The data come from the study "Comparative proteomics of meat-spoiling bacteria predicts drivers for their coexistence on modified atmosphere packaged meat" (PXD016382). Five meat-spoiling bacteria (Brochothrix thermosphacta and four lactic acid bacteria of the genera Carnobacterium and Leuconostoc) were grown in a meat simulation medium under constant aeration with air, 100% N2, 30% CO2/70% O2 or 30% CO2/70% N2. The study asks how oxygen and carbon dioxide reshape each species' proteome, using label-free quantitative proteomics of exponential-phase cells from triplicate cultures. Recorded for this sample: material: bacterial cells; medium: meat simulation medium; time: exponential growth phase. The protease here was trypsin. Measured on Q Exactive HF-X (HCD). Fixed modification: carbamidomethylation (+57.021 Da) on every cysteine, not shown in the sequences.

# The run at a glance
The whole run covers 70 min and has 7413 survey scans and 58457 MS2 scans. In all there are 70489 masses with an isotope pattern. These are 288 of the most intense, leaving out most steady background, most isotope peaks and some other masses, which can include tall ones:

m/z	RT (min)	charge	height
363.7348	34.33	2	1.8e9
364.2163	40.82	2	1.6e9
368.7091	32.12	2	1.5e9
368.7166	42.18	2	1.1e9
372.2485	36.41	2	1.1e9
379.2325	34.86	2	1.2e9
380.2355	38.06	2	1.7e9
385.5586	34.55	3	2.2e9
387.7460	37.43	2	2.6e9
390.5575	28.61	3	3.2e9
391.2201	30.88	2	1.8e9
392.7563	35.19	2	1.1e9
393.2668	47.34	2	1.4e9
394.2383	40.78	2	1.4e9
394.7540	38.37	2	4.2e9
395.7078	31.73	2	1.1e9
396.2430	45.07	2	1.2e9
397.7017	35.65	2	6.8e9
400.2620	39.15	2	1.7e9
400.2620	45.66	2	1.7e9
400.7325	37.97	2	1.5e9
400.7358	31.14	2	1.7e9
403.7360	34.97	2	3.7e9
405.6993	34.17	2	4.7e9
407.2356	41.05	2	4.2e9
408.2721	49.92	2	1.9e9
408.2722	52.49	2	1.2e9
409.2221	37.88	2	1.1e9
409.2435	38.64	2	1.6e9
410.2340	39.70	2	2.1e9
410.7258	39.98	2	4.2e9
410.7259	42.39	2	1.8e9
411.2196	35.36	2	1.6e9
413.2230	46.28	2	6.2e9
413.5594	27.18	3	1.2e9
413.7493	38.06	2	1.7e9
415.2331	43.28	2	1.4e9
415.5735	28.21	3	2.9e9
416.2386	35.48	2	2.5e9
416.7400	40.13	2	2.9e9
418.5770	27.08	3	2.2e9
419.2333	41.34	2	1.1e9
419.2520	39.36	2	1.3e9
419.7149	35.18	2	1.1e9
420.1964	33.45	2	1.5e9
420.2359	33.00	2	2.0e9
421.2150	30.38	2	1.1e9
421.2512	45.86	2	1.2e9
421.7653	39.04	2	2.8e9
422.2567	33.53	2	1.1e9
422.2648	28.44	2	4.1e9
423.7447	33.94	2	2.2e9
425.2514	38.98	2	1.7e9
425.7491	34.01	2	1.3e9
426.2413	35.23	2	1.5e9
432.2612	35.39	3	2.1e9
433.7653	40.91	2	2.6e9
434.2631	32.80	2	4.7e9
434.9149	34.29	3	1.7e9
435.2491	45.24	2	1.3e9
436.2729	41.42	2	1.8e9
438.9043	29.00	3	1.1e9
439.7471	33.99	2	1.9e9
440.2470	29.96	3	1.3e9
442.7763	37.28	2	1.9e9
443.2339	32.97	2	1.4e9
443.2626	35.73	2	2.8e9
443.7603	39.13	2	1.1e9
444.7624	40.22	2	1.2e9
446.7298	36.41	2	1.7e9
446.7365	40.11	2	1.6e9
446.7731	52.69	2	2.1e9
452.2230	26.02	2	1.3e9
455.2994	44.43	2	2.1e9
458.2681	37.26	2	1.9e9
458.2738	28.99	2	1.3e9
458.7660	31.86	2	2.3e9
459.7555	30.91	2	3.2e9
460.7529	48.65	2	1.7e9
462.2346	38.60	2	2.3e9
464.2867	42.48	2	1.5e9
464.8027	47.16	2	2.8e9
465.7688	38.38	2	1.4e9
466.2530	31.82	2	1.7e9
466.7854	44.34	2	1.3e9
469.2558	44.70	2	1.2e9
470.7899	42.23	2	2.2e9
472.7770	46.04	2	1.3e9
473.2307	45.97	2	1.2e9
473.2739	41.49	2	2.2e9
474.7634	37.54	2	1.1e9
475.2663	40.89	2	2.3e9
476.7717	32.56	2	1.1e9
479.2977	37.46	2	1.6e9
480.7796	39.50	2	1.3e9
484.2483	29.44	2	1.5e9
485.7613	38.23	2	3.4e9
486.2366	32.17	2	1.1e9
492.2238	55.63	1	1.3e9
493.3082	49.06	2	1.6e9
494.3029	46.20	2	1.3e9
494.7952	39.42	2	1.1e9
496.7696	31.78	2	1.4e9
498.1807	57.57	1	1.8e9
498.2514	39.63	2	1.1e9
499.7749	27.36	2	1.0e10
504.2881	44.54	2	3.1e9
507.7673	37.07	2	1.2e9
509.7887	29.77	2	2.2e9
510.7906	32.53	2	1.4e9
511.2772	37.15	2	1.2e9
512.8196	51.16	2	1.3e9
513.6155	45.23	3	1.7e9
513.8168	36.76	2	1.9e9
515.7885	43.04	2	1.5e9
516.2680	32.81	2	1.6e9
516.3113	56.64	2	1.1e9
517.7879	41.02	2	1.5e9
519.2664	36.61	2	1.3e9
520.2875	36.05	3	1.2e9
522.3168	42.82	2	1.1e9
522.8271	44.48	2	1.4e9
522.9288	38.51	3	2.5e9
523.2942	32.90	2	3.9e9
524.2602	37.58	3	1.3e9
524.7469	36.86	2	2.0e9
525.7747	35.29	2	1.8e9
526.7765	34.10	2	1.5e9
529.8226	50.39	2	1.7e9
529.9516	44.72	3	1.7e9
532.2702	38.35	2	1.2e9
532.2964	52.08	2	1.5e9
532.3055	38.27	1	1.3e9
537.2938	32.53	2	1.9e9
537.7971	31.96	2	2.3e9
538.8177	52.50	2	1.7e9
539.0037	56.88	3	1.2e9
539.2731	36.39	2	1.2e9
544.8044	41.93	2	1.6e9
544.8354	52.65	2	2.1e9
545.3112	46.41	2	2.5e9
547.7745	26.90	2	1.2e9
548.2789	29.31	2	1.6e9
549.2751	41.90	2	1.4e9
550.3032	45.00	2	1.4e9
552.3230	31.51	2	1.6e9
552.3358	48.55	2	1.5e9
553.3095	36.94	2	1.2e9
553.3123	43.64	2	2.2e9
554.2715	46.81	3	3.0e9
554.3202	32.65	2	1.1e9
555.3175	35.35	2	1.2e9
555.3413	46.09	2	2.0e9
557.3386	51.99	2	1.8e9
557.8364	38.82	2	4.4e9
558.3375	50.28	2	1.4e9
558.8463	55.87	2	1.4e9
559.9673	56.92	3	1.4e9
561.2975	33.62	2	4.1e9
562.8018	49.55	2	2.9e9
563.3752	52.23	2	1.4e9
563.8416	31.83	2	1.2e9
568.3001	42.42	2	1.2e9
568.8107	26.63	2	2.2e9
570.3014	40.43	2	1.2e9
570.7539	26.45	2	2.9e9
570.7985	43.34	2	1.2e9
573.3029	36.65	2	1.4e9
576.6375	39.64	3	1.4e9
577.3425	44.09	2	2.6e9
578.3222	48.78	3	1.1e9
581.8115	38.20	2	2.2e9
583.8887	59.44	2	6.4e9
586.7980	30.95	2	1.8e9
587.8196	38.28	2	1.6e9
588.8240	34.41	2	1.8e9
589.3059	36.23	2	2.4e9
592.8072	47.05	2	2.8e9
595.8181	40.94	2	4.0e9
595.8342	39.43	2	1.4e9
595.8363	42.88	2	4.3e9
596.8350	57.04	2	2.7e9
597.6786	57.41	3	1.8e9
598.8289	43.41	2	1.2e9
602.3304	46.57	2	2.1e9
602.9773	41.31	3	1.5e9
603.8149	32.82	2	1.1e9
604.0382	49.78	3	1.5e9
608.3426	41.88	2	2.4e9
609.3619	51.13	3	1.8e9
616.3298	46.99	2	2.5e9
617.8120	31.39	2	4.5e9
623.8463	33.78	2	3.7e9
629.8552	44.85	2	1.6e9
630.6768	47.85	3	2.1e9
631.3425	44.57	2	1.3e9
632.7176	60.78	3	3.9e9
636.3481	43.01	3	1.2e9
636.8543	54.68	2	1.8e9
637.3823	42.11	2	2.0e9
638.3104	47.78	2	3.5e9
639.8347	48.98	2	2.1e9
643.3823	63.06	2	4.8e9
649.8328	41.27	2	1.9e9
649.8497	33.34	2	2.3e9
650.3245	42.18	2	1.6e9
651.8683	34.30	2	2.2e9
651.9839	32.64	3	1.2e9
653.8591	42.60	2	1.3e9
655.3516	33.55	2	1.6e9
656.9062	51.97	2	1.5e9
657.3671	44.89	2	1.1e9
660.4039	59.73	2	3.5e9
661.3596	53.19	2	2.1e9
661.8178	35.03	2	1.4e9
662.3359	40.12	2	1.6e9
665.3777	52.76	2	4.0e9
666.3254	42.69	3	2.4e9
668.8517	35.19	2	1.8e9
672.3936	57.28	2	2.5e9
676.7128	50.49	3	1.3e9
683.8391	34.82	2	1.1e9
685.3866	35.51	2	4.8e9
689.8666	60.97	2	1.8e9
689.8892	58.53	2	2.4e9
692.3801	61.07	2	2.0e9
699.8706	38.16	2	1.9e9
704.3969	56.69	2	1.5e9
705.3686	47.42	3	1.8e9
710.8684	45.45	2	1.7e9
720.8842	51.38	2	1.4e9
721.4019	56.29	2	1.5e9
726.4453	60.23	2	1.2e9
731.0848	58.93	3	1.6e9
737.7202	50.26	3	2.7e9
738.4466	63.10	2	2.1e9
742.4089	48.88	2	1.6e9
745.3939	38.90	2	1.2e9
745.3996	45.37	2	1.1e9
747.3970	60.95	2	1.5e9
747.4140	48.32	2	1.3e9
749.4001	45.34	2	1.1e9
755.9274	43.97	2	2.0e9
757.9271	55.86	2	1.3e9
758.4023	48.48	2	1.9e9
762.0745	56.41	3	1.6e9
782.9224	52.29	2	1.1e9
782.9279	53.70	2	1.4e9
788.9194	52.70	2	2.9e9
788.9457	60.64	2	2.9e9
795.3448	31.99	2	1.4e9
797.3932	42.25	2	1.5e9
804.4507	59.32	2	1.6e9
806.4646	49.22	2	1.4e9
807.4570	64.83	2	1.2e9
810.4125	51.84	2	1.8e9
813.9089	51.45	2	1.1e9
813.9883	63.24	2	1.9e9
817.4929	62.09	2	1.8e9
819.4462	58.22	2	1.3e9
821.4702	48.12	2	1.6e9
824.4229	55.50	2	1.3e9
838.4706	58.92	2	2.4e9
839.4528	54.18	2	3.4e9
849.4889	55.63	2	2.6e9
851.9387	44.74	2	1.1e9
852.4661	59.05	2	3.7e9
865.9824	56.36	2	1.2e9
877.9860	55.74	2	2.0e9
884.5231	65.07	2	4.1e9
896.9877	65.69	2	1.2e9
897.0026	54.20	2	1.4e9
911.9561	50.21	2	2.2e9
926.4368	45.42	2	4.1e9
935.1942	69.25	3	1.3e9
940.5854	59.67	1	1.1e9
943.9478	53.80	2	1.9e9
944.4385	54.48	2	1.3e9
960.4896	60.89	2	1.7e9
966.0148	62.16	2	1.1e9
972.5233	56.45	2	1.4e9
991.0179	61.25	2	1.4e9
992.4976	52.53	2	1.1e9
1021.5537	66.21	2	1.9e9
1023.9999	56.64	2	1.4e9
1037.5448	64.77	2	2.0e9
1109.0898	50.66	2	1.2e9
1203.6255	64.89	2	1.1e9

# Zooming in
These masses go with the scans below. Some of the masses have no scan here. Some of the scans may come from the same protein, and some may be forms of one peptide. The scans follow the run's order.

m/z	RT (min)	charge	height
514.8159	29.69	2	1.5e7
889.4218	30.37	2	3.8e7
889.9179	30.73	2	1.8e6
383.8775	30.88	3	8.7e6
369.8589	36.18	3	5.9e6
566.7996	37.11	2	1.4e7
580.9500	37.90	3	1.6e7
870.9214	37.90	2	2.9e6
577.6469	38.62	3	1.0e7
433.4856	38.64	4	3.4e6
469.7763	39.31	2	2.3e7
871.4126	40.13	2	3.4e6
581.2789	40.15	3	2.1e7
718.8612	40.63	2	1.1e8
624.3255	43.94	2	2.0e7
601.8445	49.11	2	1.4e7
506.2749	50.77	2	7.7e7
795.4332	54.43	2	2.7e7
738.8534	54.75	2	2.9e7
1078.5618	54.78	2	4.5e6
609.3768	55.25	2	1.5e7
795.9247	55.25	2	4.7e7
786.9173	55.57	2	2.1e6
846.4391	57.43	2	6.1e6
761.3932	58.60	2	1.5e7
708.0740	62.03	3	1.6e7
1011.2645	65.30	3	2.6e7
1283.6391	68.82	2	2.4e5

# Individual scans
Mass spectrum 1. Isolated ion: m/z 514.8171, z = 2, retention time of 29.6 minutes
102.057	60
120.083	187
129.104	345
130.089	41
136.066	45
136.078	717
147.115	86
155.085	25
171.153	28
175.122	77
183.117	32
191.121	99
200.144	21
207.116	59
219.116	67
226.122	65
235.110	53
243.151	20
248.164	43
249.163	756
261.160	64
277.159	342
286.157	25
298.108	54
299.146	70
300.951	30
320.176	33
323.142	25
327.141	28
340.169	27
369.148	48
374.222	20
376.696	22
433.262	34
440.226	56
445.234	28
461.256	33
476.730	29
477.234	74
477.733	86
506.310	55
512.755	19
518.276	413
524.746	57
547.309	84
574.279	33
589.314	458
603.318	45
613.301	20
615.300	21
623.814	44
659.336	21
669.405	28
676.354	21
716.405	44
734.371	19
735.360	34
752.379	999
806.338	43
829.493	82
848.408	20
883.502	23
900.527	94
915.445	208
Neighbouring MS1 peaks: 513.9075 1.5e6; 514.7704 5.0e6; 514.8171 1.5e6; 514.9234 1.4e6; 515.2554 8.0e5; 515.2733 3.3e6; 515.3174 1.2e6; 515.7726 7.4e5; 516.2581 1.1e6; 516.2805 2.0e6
Annotated peaks: [(102.06, "imm(E)"), (129.10, "y1-H2O"), (130.09, "y1-NH3"), (147.12, "y1"), (183.12, "b2-NH3"), (200.14, "b2"), (243.15, "y2-H2O"), (261.16, "y2"), (603.32, "y5"), (669.41, "b6"), (716.41, "y6"), (829.49, "y7"), (883.50, "y8-NH3"), (900.53, "y8")]
Candidate sequences:
* KALINEVNK, probability 90%
From: D-alanine--D-alanyl carrier protein ligase (dltA, A0A1D2LZF9)
Likely also present: IYYAGSAQR, charge 2, m/z 514.77; its peaks: y1 175.12, b2 277.16, y3 374.22, b3 440.23, y4 461.26, y5 518.28, y6 589.31, y7 752.38, y8 915.45

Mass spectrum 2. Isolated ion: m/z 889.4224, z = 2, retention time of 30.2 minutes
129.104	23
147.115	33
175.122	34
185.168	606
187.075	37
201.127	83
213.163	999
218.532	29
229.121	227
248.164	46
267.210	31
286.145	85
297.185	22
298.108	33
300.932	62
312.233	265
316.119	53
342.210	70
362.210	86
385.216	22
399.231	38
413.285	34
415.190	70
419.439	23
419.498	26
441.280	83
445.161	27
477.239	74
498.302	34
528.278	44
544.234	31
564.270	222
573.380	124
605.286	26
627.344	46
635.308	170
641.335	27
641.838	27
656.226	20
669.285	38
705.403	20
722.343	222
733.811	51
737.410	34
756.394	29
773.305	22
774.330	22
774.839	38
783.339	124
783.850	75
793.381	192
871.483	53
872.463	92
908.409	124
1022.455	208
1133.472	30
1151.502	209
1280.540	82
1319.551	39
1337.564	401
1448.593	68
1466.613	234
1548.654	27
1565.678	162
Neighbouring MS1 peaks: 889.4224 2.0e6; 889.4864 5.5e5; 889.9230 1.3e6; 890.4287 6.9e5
Annotated peaks: [(129.10, "y1-H2O"), (147.12, "y1"), (185.17, "a2"), (187.08, "int EG"), (201.13, "int VE-CO"), (213.16, "b2"), (229.12, "int VE"), (248.16, "y2"), (286.15, "int VEG"), (298.11, "int EGE-H2O"), (312.23, "b3"), (316.12, "int EGE"), (342.21, "int IVE"), (362.21, "y3"), (399.23, "int IVEG"), (413.29, "a4"), (415.19, "int VEGE"), (441.28, "b4"), (445.16, "int EGEE"), (477.24, "y4"), (498.30, "b5"), (564.27, "y5"), (627.34, "b6"), (635.31, "y6"), (669.29, "y13++"), (722.34, "y7"), (733.81, "y14++"), (756.39, "b7"), (783.34, "y15++"), (793.38, "y8"), (908.41, "y9"), (1022.46, "y10"), (1151.50, "y11"), (1280.54, "y12"), (1319.55, "y13-H2O"), (1337.56, "y13"), (1448.59, "y14-H2O"), (1466.61, "y14"), (1548.65, "y15-NH3"), (1565.68, "y15")]
Candidate sequences:
* VIVEGEENDASASDNTK, probability 99%
From: Chromosomal replication initiator protein DnaA (dnaA, A0A1D2KLJ2)

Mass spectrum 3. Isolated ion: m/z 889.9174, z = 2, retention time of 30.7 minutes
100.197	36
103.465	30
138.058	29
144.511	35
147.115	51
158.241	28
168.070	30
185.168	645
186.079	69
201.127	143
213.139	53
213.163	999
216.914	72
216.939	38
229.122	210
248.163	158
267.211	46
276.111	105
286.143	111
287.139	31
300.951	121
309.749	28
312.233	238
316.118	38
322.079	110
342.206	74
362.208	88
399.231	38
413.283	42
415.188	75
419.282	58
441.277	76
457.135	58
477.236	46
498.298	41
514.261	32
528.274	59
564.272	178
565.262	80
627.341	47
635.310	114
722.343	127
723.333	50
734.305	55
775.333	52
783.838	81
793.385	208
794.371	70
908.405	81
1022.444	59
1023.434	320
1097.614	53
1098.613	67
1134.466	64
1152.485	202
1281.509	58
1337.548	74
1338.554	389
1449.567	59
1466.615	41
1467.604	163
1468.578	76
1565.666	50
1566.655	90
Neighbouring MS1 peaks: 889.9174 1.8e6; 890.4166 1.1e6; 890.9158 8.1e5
Relative to scan 2, this peptide measures about 0.99 Da heavier. Shared peaks include scan 2's y2, y3, y4, y5, y6, y7, y8 and y9. Moved by the same mass: scan 2's y10 to 1023.43, y11 to 1152.49, y12 to 1281.51, y13 to 1338.55, y14 to 1467.60.
Annotated peaks: [(147.12, "y1"), (185.17, "a2"), (201.13, "int VE-CO"), (213.16, "b2"), (229.12, "int VE"), (248.16, "y2"), (286.14, "int VEG"), (312.23, "b3"), (316.12, "int EGE"), (342.21, "int IVE"), (362.21, "y3"), (399.23, "int IVEG"), (413.28, "a4"), (415.19, "int VEGE"), (441.28, "b4"), (477.24, "y4"), (498.30, "b5"), (564.27, "y5"), (627.34, "b6"), (635.31, "y6"), (722.34, "y7"), (734.31, "y14++"), (775.33, "y15-NH3++"), (783.84, "y15++"), (793.39, "y8"), (908.41, "y9"), (1023.43, "y10"), (1134.47, "y11-H2O"), (1152.49, "y11"), (1281.51, "y12"), (1338.55, "y13"), (1449.57, "y14-H2O"), (1467.60, "y14"), (1566.66, "y15")]
Candidate sequences:
* VIVEGEEN[+0.9840]DASASDNTK, probability 98%
From: Chromosomal replication initiator protein DnaA (dnaA, A0A1D2KLJ2)

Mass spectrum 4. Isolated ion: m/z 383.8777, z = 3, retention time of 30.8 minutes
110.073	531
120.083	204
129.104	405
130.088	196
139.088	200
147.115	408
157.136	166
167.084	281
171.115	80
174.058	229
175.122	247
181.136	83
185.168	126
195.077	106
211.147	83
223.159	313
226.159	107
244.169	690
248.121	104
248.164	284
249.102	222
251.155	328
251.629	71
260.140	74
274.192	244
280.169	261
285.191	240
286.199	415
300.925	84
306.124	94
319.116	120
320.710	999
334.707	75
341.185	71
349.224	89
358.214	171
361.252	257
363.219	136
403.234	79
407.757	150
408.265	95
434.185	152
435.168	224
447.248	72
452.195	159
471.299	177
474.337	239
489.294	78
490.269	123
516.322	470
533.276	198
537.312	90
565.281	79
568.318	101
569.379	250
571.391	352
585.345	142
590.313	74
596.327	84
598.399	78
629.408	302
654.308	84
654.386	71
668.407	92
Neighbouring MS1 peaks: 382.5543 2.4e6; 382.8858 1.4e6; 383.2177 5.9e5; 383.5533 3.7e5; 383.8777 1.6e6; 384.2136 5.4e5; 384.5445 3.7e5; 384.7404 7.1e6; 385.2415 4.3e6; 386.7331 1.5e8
Annotated peaks: [(110.07, "imm(H)"), (129.10, "y1-H2O"), (130.09, "y1-NH3"), (147.12, "y1"), (226.16, "y2-H2O"), (244.17, "y2"), (248.12, "b2-H2O"), (249.10, "b2-NH3"), (306.12, "b3-NH3"), (341.19, "y3-NH3"), (358.21, "y3"), (434.19, "b4-H2O"), (435.17, "b4-NH3"), (452.20, "b4"), (471.30, "y4"), (565.28, "b5"), (568.32, "y5-NH3"), (585.35, "y5")]
Candidate sequences:
* QHGELNLNPK, probability 99%
From: Chromosomal replication initiator protein DnaA (dnaA, A0A1D2KLJ2)

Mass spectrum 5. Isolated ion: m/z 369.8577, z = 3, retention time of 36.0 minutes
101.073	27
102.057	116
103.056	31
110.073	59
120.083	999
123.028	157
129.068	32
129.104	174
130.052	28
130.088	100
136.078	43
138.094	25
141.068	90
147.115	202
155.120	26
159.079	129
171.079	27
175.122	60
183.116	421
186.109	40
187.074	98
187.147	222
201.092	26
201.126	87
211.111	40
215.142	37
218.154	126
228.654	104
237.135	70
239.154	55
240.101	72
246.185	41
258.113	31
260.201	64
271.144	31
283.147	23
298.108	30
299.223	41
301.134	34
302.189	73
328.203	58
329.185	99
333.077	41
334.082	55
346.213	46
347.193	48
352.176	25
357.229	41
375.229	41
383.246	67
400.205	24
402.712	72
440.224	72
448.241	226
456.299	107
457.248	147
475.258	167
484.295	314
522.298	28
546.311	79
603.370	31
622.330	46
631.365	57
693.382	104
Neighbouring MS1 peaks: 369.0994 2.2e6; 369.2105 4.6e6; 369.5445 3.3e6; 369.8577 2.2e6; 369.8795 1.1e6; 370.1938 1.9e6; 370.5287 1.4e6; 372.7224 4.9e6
Annotated peaks: [(102.06, "a1"), (110.07, "imm(H)"), (120.08, "imm(F)"), (129.10, "y1-H2O"), (130.09, "y1-NH3"), (136.08, "imm(Y)"), (147.12, "y1"), (201.13, "a2"), (211.11, "b2-H2O"), (246.19, "y2"), (347.19, "y5++"), (383.25, "y3"), (400.21, "int YHV"), (402.71, "y6-H2O++"), (440.22, "y7++"), (546.31, "y4"), (693.38, "y5")]
Candidate sequences:
* EVGEFYHVK, probability 90%
From: Chromosomal replication initiator protein DnaA (dnaA, A0A1D2KLJ2)

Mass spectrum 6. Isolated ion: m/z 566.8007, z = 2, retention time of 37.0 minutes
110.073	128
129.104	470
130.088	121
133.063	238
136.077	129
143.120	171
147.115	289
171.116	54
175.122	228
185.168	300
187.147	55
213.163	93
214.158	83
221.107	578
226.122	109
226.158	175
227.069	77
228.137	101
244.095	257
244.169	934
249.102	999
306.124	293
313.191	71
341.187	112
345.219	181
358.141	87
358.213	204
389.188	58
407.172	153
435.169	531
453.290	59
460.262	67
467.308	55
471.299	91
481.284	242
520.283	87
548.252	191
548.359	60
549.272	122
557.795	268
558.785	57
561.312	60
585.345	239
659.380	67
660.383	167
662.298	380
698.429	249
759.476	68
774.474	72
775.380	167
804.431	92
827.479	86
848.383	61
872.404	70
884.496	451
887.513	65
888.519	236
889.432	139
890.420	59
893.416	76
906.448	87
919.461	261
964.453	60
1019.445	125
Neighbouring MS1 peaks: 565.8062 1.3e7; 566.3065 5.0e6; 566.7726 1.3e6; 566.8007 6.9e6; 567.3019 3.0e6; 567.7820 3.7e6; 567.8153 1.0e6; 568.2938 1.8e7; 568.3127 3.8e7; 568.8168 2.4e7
Compared with scan 4, the neutral mass is about 17.02 Da lighter. Shared peaks include scan 4's y1, y2, y3, y4 and y5. Moved by the same mass: scan 4's b4 to 435.17, b5 to 548.25.
Annotated peaks: [(110.07, "imm(H)"), (129.10, "y1-H2O"), (130.09, "y1-NH3"), (147.12, "y1"), (221.11, "a2"), (226.16, "y2-H2O"), (228.14, "int LN"), (244.17, "y2"), (249.10, "b2"), (306.12, "b3"), (341.19, "y3-NH3"), (358.21, "y3"), (407.17, "a4"), (435.17, "b4"), (453.29, "y4-H2O"), (471.30, "y4"), (548.25, "b5"), (557.80, "precursor-H2O++"), (585.35, "y5"), (662.30, "b6"), (698.43, "y6"), (775.38, "b7"), (827.48, "y7"), (872.40, "b8-NH3"), (884.50, "y8"), (889.43, "b8")]
Candidate sequences:
* [-17.0265]-QHGELNLNPK, probability 99%
From: Chromosomal replication initiator protein DnaA (dnaA, A0A1D2KLJ2)

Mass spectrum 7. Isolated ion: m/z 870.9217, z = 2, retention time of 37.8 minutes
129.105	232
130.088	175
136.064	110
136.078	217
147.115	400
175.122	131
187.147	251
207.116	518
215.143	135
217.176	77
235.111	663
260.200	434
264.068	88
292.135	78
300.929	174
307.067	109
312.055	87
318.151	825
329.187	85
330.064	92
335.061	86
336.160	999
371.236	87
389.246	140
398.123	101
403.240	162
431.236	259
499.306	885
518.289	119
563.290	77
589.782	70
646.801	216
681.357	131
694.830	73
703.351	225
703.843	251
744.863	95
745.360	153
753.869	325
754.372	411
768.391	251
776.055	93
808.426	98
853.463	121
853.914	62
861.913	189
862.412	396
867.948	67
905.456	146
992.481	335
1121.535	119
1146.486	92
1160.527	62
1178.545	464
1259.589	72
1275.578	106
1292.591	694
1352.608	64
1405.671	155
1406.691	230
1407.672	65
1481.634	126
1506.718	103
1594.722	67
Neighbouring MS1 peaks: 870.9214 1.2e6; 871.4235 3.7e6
Annotated peaks: [(129.11, "y1-H2O"), (130.09, "y1-NH3"), (136.08, "imm(Y)"), (147.12, "y1"), (187.15, "int TI-CO"), (207.12, "a2"), (215.14, "int TI"), (235.11, "b2"), (260.20, "y2"), (318.15, "b3-H2O"), (329.19, "int TIN"), (336.16, "b3"), (371.24, "y3-H2O"), (389.25, "y3"), (431.24, "b4-H2O"), (518.29, "y4"), (563.29, "b5"), (589.78, "y10++"), (646.80, "y11++"), (681.36, "y5"), (694.83, "y12-NH3++"), (703.35, "y12++"), (744.86, "y13-H2O++"), (745.36, "y13-NH3++"), (753.87, "y13++"), (754.37, "y13++ isotope"), (768.39, "y6"), (861.91, "precursor-H2O++"), (862.41, "precursor-NH3++"), (905.46, "y7"), (992.48, "y8"), (1121.54, "y9"), (1160.53, "y10-H2O"), (1178.55, "y10"), (1275.58, "y11-NH3"), (1292.59, "y11"), (1352.61, "b12"), (1405.67, "y12"), (1481.63, "b13"), (1506.72, "y13"), (1594.72, "b14")]
Candidate sequences:
* AYTINGESHSYEELK, probability 99%
From: D-alanine--D-alanyl carrier protein ligase (dltA, A0A1D2LZF9)

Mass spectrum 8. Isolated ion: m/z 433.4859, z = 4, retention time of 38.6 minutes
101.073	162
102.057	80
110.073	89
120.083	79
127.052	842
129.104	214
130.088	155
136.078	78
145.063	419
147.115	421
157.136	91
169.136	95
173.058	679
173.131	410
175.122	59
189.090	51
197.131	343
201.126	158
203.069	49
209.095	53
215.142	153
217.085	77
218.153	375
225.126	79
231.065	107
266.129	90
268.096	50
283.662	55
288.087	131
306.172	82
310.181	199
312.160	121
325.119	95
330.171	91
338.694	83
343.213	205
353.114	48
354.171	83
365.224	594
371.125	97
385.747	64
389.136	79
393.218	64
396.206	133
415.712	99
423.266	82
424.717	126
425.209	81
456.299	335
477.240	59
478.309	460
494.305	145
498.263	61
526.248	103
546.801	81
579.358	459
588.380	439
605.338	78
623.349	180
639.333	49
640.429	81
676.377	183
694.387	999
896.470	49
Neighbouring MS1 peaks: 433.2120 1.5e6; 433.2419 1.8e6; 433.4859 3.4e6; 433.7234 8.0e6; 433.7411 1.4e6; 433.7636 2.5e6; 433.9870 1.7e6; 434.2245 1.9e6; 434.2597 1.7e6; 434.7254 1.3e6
Annotated peaks: [(101.07, "a2"), (110.07, "imm(H)"), (136.08, "imm(Y)"), (175.12, "y1"), (266.13, "b3"), (312.16, "int PVD"), (456.30, "y4"), (526.25, "b5"), (546.80, "y10++"), (639.33, "b6"), (896.47, "y8")]
Candidate sequences:
* AGHPYIPVDSHTPLAR, probability 99%
From: D-alanine--D-alanyl carrier protein ligase (dltA, A0A1D2LZF9)

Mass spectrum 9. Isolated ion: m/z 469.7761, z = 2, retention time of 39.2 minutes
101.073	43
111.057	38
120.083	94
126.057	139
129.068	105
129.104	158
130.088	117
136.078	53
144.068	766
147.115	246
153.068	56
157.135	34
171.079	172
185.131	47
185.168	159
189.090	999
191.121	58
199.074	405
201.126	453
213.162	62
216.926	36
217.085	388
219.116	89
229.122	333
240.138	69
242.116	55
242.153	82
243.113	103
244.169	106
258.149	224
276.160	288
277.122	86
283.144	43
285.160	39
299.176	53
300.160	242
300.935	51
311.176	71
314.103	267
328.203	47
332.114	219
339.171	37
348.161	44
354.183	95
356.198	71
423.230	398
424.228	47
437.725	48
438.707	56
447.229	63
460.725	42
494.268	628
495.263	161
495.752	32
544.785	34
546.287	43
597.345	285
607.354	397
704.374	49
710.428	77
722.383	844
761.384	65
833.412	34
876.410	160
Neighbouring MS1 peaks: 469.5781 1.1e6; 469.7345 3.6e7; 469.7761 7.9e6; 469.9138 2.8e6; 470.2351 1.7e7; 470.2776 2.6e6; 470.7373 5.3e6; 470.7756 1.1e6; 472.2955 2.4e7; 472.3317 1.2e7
Annotated peaks: [(129.10, "y1-H2O"), (130.09, "y1-NH3"), (147.12, "y1"), (201.13, "a2"), (229.12, "b2"), (244.17, "y2"), (299.18, "y6++"), (597.35, "y6"), (710.43, "y7")]
Candidate sequences:
* DIIPNAAPK, probability 95%
From: Chromosomal replication initiator protein DnaA (dnaA, A0A1D2KLJ2)
Likely also present: DTDLAFEK, charge 2, m/z 469.74; its peaks: b2 217.09, y2 276.16, b3 332.11, y3 423.23, y4 494.27, y5 607.35, y6 722.38

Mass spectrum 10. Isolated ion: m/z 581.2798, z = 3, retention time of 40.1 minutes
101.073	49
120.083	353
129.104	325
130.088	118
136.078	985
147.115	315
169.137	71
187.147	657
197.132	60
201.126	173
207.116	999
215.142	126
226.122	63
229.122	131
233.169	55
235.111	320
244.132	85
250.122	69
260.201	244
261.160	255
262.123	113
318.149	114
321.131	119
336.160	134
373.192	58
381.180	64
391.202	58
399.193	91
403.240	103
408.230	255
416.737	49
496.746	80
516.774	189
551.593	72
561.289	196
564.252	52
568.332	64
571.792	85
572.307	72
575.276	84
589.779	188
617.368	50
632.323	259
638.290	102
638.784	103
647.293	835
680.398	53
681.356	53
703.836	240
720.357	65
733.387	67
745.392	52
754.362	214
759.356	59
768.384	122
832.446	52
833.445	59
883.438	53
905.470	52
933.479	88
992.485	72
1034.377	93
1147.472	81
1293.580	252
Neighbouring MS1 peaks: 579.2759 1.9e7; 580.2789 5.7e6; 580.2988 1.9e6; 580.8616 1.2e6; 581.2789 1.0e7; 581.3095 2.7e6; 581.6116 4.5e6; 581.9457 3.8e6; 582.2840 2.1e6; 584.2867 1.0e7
Compared with scan 7, the neutral mass is about 0.99 Da heavier. Shared peaks include that scan's b2, b3, y1, y2, y5, y6, y8 and y10++. Moved by the same mass, divided by the ion's charge: that scan's y11 to 1293.58, y11++ to 647.29, y12++ to 703.84, y13++ to 754.36.
Annotated peaks: [(129.10, "y1-H2O"), (130.09, "y1-NH3"), (136.08, "imm(Y)"), (147.12, "y1"), (187.15, "int TI-CO"), (197.13, "int TI-H2O"), (201.13, "int IN[+0.9840]-CO"), (207.12, "a2"), (215.14, "int TI"), (229.12, "int IN[+0.9840]"), (235.11, "b2"), (260.20, "y2"), (318.15, "b3-H2O"), (336.16, "b3"), (496.75, "y8++"), (575.28, "precursor-H2O+++"), (589.78, "y10++"), (638.29, "y11-H2O++"), (638.78, "y11-NH3++"), (647.29, "y11++"), (681.36, "y5"), (703.84, "y12++"), (754.36, "y13++"), (768.38, "y6"), (992.49, "y8"), (1293.58, "y11")]
Candidate sequences:
* AYTIN[+0.9840]GESHSYEELK, probability 99%
From: D-alanine--D-alanyl carrier protein ligase (dltA, A0A1D2LZF9)

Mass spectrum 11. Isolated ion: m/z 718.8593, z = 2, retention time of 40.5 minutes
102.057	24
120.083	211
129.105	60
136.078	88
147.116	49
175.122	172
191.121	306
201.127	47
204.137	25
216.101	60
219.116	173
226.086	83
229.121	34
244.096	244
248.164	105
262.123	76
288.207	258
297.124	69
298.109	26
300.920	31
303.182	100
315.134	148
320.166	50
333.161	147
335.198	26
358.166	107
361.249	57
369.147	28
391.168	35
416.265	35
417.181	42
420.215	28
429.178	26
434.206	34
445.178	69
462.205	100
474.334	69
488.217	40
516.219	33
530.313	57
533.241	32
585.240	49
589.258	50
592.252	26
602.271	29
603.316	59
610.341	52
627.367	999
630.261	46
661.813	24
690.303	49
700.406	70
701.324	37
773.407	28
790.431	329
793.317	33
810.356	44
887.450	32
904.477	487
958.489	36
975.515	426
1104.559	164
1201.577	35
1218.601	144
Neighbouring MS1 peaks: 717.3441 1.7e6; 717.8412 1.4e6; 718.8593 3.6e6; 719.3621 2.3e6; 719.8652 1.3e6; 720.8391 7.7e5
Annotated peaks: [(102.06, "imm(E)"), (120.08, "imm(F)"), (136.08, "imm(Y)"), (175.12, "y1"), (191.12, "a2"), (216.10, "int NE-CO"), (219.12, "b2"), (226.09, "int NE-H2O"), (244.10, "int NE"), (262.12, "int FN"), (297.12, "int NEA-H2O"), (303.18, "y2"), (315.13, "int NEA"), (333.16, "b3"), (391.17, "int FNE"), (416.27, "y3"), (429.18, "int NEAN"), (434.21, "a4"), (445.18, "b4-NH3"), (462.21, "b4"), (516.22, "b5-NH3"), (530.31, "y4"), (533.24, "b5"), (610.34, "y5-NH3"), (627.37, "y5"), (630.26, "b6-NH3"), (773.41, "y6-NH3"), (790.43, "y6"), (810.36, "b7"), (887.45, "y7-NH3"), (904.48, "y7"), (958.49, "y8-NH3"), (975.52, "y8"), (1104.56, "y9"), (1201.58, "y10-NH3"), (1218.60, "y10")]
Candidate sequences:
* AFNEANYPNLQR, probability 99%
From: D-alanine--D-alanyl carrier protein ligase (dltA, A0A1D2LZF9)

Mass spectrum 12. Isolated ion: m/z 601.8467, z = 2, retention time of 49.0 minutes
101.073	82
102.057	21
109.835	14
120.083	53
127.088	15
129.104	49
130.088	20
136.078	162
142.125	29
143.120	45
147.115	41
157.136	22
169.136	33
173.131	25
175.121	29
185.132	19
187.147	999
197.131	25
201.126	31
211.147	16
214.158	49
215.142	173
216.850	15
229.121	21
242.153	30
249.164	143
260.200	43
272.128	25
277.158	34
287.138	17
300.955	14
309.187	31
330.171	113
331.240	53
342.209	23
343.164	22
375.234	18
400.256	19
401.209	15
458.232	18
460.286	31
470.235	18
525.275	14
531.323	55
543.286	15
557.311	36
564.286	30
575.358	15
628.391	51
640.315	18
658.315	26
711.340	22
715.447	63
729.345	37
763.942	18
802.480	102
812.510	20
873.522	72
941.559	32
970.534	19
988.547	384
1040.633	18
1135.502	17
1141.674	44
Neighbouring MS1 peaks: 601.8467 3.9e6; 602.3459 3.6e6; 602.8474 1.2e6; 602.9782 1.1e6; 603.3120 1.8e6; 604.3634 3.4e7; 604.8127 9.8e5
Annotated peaks: [(102.06, "imm(E)"), (129.10, "y1-H2O"), (130.09, "y1-NH3"), (147.12, "y1"), (157.14, "int LA-CO"), (173.13, "int SL-CO"), (185.13, "int LA"), (187.15, "a2"), (197.13, "b2-H2O"), (201.13, "int SL"), (215.14, "b2"), (229.12, "int ID"), (260.20, "y2"), (272.13, "int AAE"), (330.17, "b3"), (331.24, "y3"), (343.16, "int AAEA"), (401.21, "b4"), (460.29, "y4"), (470.24, "b5-H2O"), (531.32, "y5"), (715.45, "y7"), (802.48, "y8"), (873.52, "y9"), (970.53, "y10-H2O"), (988.55, "y10")]
Candidate sequences:
* TIDASLAAEALK, probability 99%
From: Chromosomal replication initiator protein DnaA (dnaA, A0A1D2KLJ2)
Likely also present: YIANTVTVEALPDKLR, charge 3, m/z 601.68; its peaks: y1 175.12, b2 277.16, y5 628.39, y7 812.51, y8 941.56, y9 1040.63, y10 1141.67

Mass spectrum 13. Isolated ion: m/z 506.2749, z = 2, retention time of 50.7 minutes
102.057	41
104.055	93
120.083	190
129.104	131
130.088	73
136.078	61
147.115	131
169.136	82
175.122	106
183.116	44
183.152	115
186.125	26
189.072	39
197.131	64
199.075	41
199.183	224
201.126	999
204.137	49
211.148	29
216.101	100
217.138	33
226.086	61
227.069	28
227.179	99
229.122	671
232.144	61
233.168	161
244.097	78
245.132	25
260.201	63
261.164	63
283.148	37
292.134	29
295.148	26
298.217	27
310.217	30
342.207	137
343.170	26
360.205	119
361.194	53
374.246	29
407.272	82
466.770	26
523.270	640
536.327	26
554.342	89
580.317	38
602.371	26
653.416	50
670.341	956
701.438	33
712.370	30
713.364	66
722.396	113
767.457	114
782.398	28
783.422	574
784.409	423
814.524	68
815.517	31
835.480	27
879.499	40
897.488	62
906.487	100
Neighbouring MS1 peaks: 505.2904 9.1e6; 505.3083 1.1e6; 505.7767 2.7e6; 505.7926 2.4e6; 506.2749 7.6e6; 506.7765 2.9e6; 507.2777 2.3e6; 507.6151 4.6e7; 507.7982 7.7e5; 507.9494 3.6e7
Annotated peaks: [(120.08, "imm(F)"), (136.08, "imm(Y)"), (175.12, "y1"), (199.18, "int LL-CO"), (201.13, "a2"), (227.18, "int LL"), (229.12, "b2"), (232.14, "y2"), (233.17, "int LF-CO"), (261.16, "int LF"), (292.13, "int YQ"), (342.21, "b3"), (360.21, "y3"), (523.27, "y4"), (670.34, "y5"), (783.42, "y6")]
Candidate sequences:
* DLLFYQGR, probability 99%
From: D-alanine--D-alanyl carrier protein ligase (dltA, A0A1D2LZF9)

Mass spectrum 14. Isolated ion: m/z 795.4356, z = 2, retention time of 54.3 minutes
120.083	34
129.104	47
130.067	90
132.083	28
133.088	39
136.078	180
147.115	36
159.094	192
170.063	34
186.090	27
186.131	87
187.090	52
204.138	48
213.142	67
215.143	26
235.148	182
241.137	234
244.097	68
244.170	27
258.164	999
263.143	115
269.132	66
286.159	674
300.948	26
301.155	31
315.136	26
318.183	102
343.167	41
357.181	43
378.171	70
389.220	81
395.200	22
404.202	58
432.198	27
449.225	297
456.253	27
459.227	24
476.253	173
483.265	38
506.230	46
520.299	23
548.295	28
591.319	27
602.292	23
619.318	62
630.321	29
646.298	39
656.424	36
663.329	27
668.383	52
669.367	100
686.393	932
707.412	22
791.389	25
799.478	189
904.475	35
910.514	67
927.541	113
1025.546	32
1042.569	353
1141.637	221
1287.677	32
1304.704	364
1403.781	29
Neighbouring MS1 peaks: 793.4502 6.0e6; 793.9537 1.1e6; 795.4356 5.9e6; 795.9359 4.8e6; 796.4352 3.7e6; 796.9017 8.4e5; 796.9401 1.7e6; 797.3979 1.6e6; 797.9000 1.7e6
Annotated peaks: [(129.10, "y1-H2O"), (136.08, "imm(Y)"), (147.12, "y1"), (159.09, "imm(W)"), (186.09, "int AN"), (204.14, "y2"), (235.15, "int VY-CO"), (244.10, "int DQ"), (258.16, "a2"), (263.14, "int VY"), (286.16, "b2"), (301.16, "y3-NH3"), (318.18, "y3"), (343.17, "int VDQ"), (357.18, "int DQL"), (378.17, "int YVD"), (389.22, "y4"), (449.23, "b3"), (456.25, "int VDQL"), (459.23, "y5-NH3"), (476.25, "y5"), (483.27, "int PLSAN"), (506.23, "int YVDQ"), (520.30, "a4"), (548.30, "b4"), (663.33, "b5"), (668.38, "y7-H2O"), (669.37, "y7-NH3"), (686.39, "y7"), (791.39, "b6"), (799.48, "y8"), (904.48, "b7"), (910.51, "y9-NH3"), (927.54, "y9"), (1025.55, "y10-NH3"), (1042.57, "y10"), (1141.64, "y11"), (1287.68, "y12-NH3"), (1304.70, "y12"), (1403.78, "y13")]
Candidate sequences:
* WVYVDQLPLSANGK, probability 99%
From: D-alanine--D-alanyl carrier protein ligase (dltA, A0A1D2LZF9)

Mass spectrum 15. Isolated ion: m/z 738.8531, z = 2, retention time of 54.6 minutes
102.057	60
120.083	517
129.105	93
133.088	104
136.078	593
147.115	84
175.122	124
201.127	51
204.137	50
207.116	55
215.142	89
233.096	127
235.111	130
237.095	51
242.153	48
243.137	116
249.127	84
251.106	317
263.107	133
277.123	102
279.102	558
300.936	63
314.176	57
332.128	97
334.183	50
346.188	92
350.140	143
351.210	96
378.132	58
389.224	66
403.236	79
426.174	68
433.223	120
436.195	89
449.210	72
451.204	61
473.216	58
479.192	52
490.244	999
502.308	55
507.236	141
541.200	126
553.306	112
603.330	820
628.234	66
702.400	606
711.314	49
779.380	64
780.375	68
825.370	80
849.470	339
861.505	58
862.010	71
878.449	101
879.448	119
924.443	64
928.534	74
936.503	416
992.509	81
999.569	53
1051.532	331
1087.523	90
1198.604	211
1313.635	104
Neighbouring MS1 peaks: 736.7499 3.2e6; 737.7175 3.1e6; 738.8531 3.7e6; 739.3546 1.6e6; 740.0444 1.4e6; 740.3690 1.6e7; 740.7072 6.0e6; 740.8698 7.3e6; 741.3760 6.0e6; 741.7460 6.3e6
Annotated peaks: [(120.08, "imm(F)"), (136.08, "imm(Y)"), (175.12, "y1"), (207.12, "int SF-CO"), (235.11, "int SF"), (251.11, "a2"), (263.11, "int DF"), (279.10, "b2"), (332.13, "int FDS-H2O"), (334.18, "int SFV"), (346.19, "y3"), (350.14, "int FDS"), (426.17, "b3"), (433.22, "y4"), (449.21, "int DSFV"), (473.22, "y5-NH3"), (490.24, "y5"), (541.20, "b4"), (603.33, "y6"), (628.23, "b5"), (702.40, "y7"), (849.47, "y8"), (936.50, "y9"), (1051.53, "y10"), (1198.60, "y11"), (1313.64, "y12")]
Candidate sequences:
* YDFDSFVIGSGNR, probability 99%
From: Chromosomal replication initiator protein DnaA (dnaA, A0A1D2KLJ2)

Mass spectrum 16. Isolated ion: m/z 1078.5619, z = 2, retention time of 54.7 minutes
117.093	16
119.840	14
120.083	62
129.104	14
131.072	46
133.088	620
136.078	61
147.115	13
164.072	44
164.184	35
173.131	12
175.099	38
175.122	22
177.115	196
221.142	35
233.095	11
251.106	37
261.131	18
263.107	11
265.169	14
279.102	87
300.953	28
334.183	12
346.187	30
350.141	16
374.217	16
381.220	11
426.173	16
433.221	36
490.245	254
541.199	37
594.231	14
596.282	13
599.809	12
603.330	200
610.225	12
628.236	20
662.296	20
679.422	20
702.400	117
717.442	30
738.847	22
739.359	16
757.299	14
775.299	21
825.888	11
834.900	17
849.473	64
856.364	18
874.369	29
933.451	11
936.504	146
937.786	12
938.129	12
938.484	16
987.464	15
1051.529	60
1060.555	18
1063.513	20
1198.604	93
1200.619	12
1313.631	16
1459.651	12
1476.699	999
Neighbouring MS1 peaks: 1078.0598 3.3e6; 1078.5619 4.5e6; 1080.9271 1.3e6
Compared with scan 15, this peptide measures about 679.42 Da heavier. Recurring here: scan 15's y5, y6, y7, y8, y9, y10, y11 and y12.
Annotated peaks: [(120.08, "imm(F)"), (136.08, "imm(Y)"), (175.12, "y1"), (251.11, "int YD-CO"), (263.11, "int DF"), (279.10, "int YD"), (334.18, "int SFV"), (346.19, "y3"), (350.14, "int FDS"), (426.17, "int YDF"), (433.22, "y4"), (490.25, "y5"), (541.20, "int YDFD"), (599.81, "y11++"), (603.33, "y6"), (702.40, "y7"), (738.85, "y13++"), (849.47, "y8"), (936.50, "y9"), (1051.53, "y10"), (1198.60, "y11"), (1313.63, "y12"), (1476.70, "y13")]
Candidate sequences:
* LNLNPKYDFDSFVIGSGNR, probability 99%
From: Chromosomal replication initiator protein DnaA (dnaA, A0A1D2KLJ2)

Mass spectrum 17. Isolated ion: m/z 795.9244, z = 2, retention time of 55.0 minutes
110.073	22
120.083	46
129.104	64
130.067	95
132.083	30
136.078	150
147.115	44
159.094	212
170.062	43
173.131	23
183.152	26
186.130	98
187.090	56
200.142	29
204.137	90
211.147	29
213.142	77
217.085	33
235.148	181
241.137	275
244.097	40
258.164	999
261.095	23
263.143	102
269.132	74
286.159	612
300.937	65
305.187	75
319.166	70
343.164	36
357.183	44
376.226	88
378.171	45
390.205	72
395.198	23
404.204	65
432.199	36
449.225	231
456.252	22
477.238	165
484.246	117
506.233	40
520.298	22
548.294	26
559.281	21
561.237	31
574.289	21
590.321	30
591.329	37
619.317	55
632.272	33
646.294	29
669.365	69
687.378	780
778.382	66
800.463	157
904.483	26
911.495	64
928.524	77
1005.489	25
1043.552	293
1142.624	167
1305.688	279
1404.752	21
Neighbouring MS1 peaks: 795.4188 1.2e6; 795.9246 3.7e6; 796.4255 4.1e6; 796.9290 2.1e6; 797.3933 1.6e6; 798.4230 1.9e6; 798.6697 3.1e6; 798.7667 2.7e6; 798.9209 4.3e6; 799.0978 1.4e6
Compared with scan 14, this peptide measures about 0.98 Da heavier. The peaks in common include scan 14's b2, b3, b4, y1 and y2. Shifted by that mass: scan 14's y3 to 319.17, y4 to 390.21, y5 to 477.24, y7 to 687.38, y8 to 800.46.
Annotated peaks: [(129.10, "y1-H2O"), (136.08, "imm(Y)"), (147.12, "y1"), (159.09, "imm(W)"), (183.15, "int LP-CO"), (204.14, "y2"), (211.15, "int LP"), (235.15, "int VY-CO"), (244.10, "int DQ"), (258.16, "a2"), (263.14, "int VY"), (286.16, "b2"), (319.17, "y3"), (343.16, "int VDQ"), (357.18, "int DQL"), (378.17, "int YVD"), (390.21, "y4"), (449.23, "b3"), (456.25, "y9-NH3++"), (477.24, "y5"), (484.25, "int PLSAN[+0.9840]"), (506.23, "int YVDQ"), (520.30, "a4"), (548.29, "b4"), (590.32, "y6"), (669.37, "y7-H2O"), (687.38, "y7"), (800.46, "y8"), (911.50, "y9-NH3"), (928.52, "y9"), (1043.55, "y10"), (1142.62, "y11"), (1305.69, "y12"), (1404.75, "y13")]
Candidate sequences:
* WVYVDQLPLSAN[+0.9840]GK, probability 99%
From: D-alanine--D-alanyl carrier protein ligase (dltA, A0A1D2LZF9)

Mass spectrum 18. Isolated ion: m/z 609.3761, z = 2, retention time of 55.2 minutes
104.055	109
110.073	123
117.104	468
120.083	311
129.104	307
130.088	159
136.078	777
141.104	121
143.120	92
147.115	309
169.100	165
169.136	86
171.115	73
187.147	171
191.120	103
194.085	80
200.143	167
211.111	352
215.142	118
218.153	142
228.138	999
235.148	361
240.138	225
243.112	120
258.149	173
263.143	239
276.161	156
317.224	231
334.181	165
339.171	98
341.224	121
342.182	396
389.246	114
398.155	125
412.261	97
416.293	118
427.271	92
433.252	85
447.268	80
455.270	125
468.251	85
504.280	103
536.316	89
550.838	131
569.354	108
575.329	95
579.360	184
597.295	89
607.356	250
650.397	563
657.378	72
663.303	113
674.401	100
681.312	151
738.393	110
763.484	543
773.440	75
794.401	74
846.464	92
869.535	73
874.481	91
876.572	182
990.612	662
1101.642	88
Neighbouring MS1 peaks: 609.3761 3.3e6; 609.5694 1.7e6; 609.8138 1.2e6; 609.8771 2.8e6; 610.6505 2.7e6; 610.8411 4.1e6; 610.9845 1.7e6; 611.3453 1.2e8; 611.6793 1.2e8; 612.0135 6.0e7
Annotated peaks: [(129.10, "y1-H2O"), (130.09, "y1-NH3"), (136.08, "imm(Y)"), (143.12, "int VA-CO"), (147.12, "y1"), (171.12, "int VA"), (200.14, "a2"), (211.11, "b2-NH3"), (218.15, "y2"), (228.14, "b2"), (235.15, "int YV-CO"), (243.11, "int QN"), (263.14, "int YV"), (317.22, "y3"), (334.18, "int AYV"), (341.22, "int NLI"), (342.18, "b3"), (412.26, "int NLIA"), (416.29, "y4"), (427.27, "a4"), (433.25, "int AYVV"), (447.27, "int IAYV"), (455.27, "b4"), (579.36, "y5"), (650.40, "y6"), (763.48, "y7"), (876.57, "y8"), (990.61, "y9"), (1101.64, "y10-NH3")]
Candidate sequences:
* VQNLIAYVVAK, probability 99%
From: D-alanine--D-alanyl carrier protein ligase (dltA, A0A1D2LZF9)

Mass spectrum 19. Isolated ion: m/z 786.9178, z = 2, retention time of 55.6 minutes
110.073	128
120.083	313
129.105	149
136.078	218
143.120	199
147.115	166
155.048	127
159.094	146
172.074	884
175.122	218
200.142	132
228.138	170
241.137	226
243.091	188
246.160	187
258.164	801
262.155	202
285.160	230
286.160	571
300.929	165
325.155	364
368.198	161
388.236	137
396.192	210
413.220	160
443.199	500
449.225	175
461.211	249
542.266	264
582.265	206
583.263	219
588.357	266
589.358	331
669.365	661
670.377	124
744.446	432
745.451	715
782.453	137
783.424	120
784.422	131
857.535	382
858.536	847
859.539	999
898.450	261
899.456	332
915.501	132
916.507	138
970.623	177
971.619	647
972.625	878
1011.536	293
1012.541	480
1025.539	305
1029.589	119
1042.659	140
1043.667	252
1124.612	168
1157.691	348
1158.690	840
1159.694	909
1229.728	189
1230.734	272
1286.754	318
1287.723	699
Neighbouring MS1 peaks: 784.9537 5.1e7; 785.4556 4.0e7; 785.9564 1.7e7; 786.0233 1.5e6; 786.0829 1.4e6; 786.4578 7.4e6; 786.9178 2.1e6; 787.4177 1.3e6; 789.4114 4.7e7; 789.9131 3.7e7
Annotated peaks: [(129.11, "y1-H2O"), (136.08, "imm(Y)"), (147.12, "y1"), (159.09, "imm(W)"), (258.16, "a2"), (286.16, "b2"), (449.23, "b3"), (669.37, "y7"), (782.45, "y8"), (1025.54, "y10"), (1124.61, "y11")]
Candidate sequences:
* WVYVDQLPLSAN[-17.0265]GK, probability 35%
From: D-alanine--D-alanyl carrier protein ligase (dltA, A0A1D2LZF9), if the peptide is right

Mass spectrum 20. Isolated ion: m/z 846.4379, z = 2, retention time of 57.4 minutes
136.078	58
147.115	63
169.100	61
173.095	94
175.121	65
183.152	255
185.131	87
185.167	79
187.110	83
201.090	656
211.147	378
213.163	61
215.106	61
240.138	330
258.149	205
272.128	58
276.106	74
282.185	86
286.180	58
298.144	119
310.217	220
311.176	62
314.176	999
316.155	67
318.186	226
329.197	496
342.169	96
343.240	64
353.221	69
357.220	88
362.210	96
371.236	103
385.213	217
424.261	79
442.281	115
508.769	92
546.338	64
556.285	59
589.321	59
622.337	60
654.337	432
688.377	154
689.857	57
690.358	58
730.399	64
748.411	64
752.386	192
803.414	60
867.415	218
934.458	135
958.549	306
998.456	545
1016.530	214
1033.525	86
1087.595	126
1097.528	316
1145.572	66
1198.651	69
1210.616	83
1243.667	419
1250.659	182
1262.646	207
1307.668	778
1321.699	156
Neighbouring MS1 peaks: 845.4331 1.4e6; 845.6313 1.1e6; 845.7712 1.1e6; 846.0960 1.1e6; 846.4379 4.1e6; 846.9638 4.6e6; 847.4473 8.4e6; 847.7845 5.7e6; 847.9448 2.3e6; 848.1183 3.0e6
Annotated peaks: [(136.08, "imm(Y)"), (169.10, "int AP"), (173.10, "a2"), (175.12, "y1"), (183.15, "int PL-CO"), (185.13, "int LA"), (185.17, "int LV-CO"), (201.09, "b2"), (211.15, "int PL"), (213.16, "int LV"), (282.19, "int LAP"), (286.18, "a3"), (310.22, "int PLV"), (314.18, "b3"), (329.20, "y3"), (357.22, "a4"), (385.21, "b4"), (442.28, "y4"), (556.29, "int PLVMD"), (589.32, "y5"), (622.34, "y11-CH4SO++"), (654.34, "y11++"), (689.86, "y12++"), (690.36, "y12++ isotope"), (752.39, "y6"), (803.41, "y7-CH4SO"), (867.42, "y7"), (934.46, "y8-CH4SO"), (998.46, "y8"), (1033.53, "y9-CH4SO"), (1097.53, "y9"), (1210.62, "y10"), (1243.67, "y11-CH4SO"), (1307.67, "y11")]
Candidate sequences:
* AELAPLVMDYM[+15.9949]IPGR, probability 99%
From: D-alanine--D-alanyl carrier protein ligase (dltA, A0A1D2LZF9)

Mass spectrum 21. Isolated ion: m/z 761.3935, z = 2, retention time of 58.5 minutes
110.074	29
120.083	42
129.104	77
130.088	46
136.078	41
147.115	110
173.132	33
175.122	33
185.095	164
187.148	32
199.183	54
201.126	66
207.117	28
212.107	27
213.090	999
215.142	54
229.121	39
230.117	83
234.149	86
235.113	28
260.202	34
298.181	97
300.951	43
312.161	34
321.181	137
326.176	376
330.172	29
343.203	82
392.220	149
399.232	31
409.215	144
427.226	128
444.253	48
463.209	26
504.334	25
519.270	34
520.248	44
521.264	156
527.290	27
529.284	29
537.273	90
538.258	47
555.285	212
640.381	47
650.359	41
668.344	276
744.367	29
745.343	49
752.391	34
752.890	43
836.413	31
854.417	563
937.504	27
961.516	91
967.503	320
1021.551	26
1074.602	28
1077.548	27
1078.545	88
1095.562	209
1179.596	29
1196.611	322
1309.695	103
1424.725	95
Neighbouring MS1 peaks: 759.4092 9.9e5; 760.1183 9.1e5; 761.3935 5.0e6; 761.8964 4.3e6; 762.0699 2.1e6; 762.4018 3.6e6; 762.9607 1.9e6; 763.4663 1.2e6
Annotated peaks: [(120.08, "imm(F)"), (129.10, "y1-H2O"), (130.09, "y1-NH3"), (147.12, "y1"), (185.10, "a2"), (187.15, "int IT-CO"), (201.13, "int DI-CO"), (212.11, "int TQ-H2O"), (213.09, "b2"), (215.14, "int IT"), (229.12, "int DI"), (230.12, "int TQ"), (234.15, "y2"), (298.18, "a3"), (312.16, "int DIT-H2O"), (321.18, "y3"), (326.18, "b3"), (330.17, "int DIT"), (343.20, "int ITQ"), (392.22, "y4"), (399.23, "a4"), (409.22, "b4-H2O"), (427.23, "b4"), (521.26, "y5"), (527.29, "a5"), (529.28, "int TQIW"), (537.27, "b5-H2O"), (538.26, "b5-NH3"), (555.29, "b5"), (650.36, "b6-H2O"), (752.39, "precursor-H2O++"), (752.89, "precursor-H2O++ isotope"), (836.41, "y7-H2O"), (854.42, "y7"), (967.50, "y8"), (1077.55, "y9-H2O"), (1078.55, "y9-NH3"), (1095.56, "y9"), (1196.61, "y10"), (1309.70, "y11"), (1424.73, "y12")]
Candidate sequences:
* PDITQIWFEASSK, probability 99%
From: Chromosomal replication initiator protein DnaA (dnaA, A0A1D2KLJ2)

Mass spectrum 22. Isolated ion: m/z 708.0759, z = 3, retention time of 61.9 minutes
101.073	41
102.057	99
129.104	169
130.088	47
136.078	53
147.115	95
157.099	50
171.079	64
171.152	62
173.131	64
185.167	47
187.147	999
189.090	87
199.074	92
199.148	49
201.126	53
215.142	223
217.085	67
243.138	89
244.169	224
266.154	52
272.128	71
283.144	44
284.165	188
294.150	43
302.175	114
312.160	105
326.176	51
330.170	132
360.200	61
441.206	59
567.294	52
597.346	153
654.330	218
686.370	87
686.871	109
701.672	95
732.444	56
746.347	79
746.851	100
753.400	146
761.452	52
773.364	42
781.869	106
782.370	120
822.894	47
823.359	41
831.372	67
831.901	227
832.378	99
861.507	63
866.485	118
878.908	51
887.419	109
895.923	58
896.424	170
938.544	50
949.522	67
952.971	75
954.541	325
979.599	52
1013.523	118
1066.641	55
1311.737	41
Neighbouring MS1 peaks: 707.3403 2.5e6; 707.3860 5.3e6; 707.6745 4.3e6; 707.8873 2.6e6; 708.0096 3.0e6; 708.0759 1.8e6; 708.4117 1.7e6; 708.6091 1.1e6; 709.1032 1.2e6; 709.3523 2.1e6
Relative to scan 12, this peptide measures about 919.53 Da heavier. The peaks in common include that scan's b2, b3 and y1.
Annotated peaks: [(102.06, "imm(E)"), (129.10, "y1-H2O"), (130.09, "y1-NH3"), (147.12, "y1"), (187.15, "a2"), (215.14, "b2"), (244.17, "y2"), (272.13, "int AAE"), (283.14, "int PNA"), (302.18, "a3"), (312.16, "b3-H2O"), (330.17, "b3"), (597.35, "y6"), (761.45, "y15++"), (861.51, "y17++"), (938.54, "y9"), (954.54, "y19++"), (1066.64, "y10")]
Candidate sequences:
* TIDASLAAEALKDIIPNAAPK, probability 90%
From: Chromosomal replication initiator protein DnaA (dnaA, A0A1D2KLJ2)
Likely also present: STLVM[+15.9949]LVSAFSSR, charge 2, m/z 707.39; its peaks: b2 189.09, y5 567.29, y6 654.33, y7 753.40, y8 866.49, y9 1013.52

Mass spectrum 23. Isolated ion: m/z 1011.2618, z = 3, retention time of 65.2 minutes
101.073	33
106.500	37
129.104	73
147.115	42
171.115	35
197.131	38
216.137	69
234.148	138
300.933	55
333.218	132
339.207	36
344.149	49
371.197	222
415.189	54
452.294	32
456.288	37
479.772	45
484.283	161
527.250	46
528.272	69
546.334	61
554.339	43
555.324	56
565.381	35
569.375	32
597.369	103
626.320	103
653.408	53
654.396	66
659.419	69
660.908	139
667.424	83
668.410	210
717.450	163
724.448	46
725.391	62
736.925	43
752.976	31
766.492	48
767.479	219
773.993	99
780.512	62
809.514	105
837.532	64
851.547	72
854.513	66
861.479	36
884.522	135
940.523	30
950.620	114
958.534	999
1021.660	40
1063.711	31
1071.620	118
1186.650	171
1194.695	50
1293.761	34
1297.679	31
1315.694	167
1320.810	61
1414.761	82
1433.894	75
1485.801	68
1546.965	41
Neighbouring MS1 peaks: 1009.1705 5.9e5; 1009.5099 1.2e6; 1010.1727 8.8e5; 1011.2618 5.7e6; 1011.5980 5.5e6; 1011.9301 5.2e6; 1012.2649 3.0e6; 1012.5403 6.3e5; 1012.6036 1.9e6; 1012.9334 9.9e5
Annotated peaks: [(101.07, "imm(Q)"), (129.10, "y1-H2O"), (147.12, "y1"), (171.12, "int AV"), (216.14, "y2-H2O"), (234.15, "y2"), (333.22, "y3"), (339.21, "int PQL"), (344.15, "int VED"), (371.20, "b3"), (415.19, "int AVED"), (452.29, "int PQLI"), (456.29, "a4"), (479.77, "y9++"), (484.28, "b4"), (527.25, "int PSDLN"), (546.33, "y5"), (565.38, "int PQLII"), (569.38, "a5"), (597.37, "b5"), (626.32, "int PSDLNV"), (659.42, "y6"), (660.91, "b12++"), (668.41, "b6"), (717.45, "b13++"), (767.48, "b7"), (773.99, "b14++"), (809.51, "b15++"), (854.51, "b8"), (861.48, "y8"), (940.52, "y9-H2O"), (958.53, "y9"), (1071.62, "y10"), (1186.65, "y11"), (1297.68, "y12-H2O"), (1315.69, "y12"), (1320.81, "b12"), (1414.76, "y13"), (1433.89, "b13"), (1485.80, "y14")]
Candidate sequences:
* LEQILAVSKPQLIIAVEDLPSDLNVVSK, probability 99%
From: D-alanine--D-alanyl carrier protein ligase (dltA, A0A1D2LZF9)

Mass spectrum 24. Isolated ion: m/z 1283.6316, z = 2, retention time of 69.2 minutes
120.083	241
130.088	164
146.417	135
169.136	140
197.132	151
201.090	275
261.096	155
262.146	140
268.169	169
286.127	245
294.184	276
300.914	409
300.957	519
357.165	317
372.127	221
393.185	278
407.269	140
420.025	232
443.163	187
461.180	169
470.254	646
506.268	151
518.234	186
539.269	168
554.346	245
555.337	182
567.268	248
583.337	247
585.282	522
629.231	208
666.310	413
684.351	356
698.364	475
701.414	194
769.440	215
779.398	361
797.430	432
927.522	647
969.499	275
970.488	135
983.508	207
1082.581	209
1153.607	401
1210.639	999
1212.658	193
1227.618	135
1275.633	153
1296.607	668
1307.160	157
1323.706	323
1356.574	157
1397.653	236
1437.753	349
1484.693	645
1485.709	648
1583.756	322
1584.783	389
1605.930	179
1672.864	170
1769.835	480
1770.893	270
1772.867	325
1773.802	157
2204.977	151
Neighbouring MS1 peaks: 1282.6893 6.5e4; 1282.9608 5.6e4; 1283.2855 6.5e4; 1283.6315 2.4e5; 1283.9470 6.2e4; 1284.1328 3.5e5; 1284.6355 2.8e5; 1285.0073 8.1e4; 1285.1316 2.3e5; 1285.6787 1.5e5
Annotated peaks: [(120.08, "imm(F)"), (130.09, "y1-NH3"), (262.15, "y2"), (268.17, "b3"), (286.13, "int PGM"), (357.17, "int PGMA"), (393.19, "y3"), (470.25, "b5"), (506.27, "y4"), (555.34, "a6"), (583.34, "b6"), (666.31, "y5"), (698.36, "b7"), (769.44, "a8"), (779.40, "y6"), (797.43, "b8"), (983.51, "b9"), (1082.58, "b10"), (1296.61, "y11"), (1397.65, "y12"), (1484.69, "y13"), (1485.71, "y13 isotope"), (1583.76, "y14"), (1672.86, "b16"), (1769.84, "y15")]
Candidate sequences:
* LPGMALDVWVSTPSFADICLMDK, probability 90%
From: D-alanine--D-alanyl carrier protein ligase (dltA, A0A1D2LZF9)

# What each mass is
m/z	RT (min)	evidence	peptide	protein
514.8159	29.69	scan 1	KALINEVNK	dltA
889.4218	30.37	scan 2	VIVEGEENDASASDNTK	dnaA
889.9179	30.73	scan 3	VIVEGEEN[+0.9840]DASASDNTK	dnaA
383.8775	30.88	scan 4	QHGELNLNPK	dnaA
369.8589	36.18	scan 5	EVGEFYHVK	dnaA
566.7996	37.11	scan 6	[-17.0265]-QHGELNLNPK	dnaA
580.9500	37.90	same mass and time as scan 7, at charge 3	AYTINGESHSYEELK	dltA
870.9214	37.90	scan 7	AYTINGESHSYEELK	dltA
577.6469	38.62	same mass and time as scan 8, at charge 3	AGHPYIPVDSHTPLAR	dltA
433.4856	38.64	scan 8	AGHPYIPVDSHTPLAR	dltA
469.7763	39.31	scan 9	DIIPNAAPK	dnaA
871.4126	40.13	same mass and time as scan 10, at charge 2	AYTIN[+0.9840]GESHSYEELK	dltA
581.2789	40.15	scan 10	AYTIN[+0.9840]GESHSYEELK	dltA
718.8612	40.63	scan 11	AFNEANYPNLQR	dltA
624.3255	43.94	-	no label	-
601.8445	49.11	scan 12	TIDASLAAEALK	dnaA
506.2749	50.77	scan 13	DLLFYQGR	dltA
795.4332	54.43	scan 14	WVYVDQLPLSANGK	dltA
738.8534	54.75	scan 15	YDFDSFVIGSGNR	dnaA
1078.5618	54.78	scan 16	LNLNPKYDFDSFVIGSGNR	dnaA
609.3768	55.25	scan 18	VQNLIAYVVAK	dltA
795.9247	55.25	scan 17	WVYVDQLPLSAN[+0.9840]GK	dltA
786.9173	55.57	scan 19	WVYVDQLPLSAN[-17.0265]GK (only a guess)	dltA, if the peptide is right
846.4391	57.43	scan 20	AELAPLVMDYM[+15.9949]IPGR	dltA
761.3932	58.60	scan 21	PDITQIWFEASSK	dnaA
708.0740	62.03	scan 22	TIDASLAAEALKDIIPNAAPK	dnaA
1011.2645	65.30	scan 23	LEQILAVSKPQLIIAVEDLPSDLNVVSK	dltA
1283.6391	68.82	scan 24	LPGMALDVWVSTPSFADICLMDK	dltA

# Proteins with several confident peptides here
- Scans 1, 7, 8, 10, 11, 13, 14, 17, 18, 20, 23 and 24: 10 peptides of D-alanine--D-alanyl carrier protein ligase (dltA, A0A1D2LZF9). These scans cover residues 19-33, 75-118, 232-266, 391-398, 439-449, 465-493 and 497-505 of its 505 residues. Scan 19 may belong here too.
- Scans 2, 3, 4, 5, 6, 9, 12, 15, 16, 21 and 22: 9 peptides of Chromosomal replication initiator protein DnaA (dnaA, A0A1D2KLJ2). These scans cover residues 2-14, 78-94, 105-127, 332-352 and 362-370 of its 447 residues.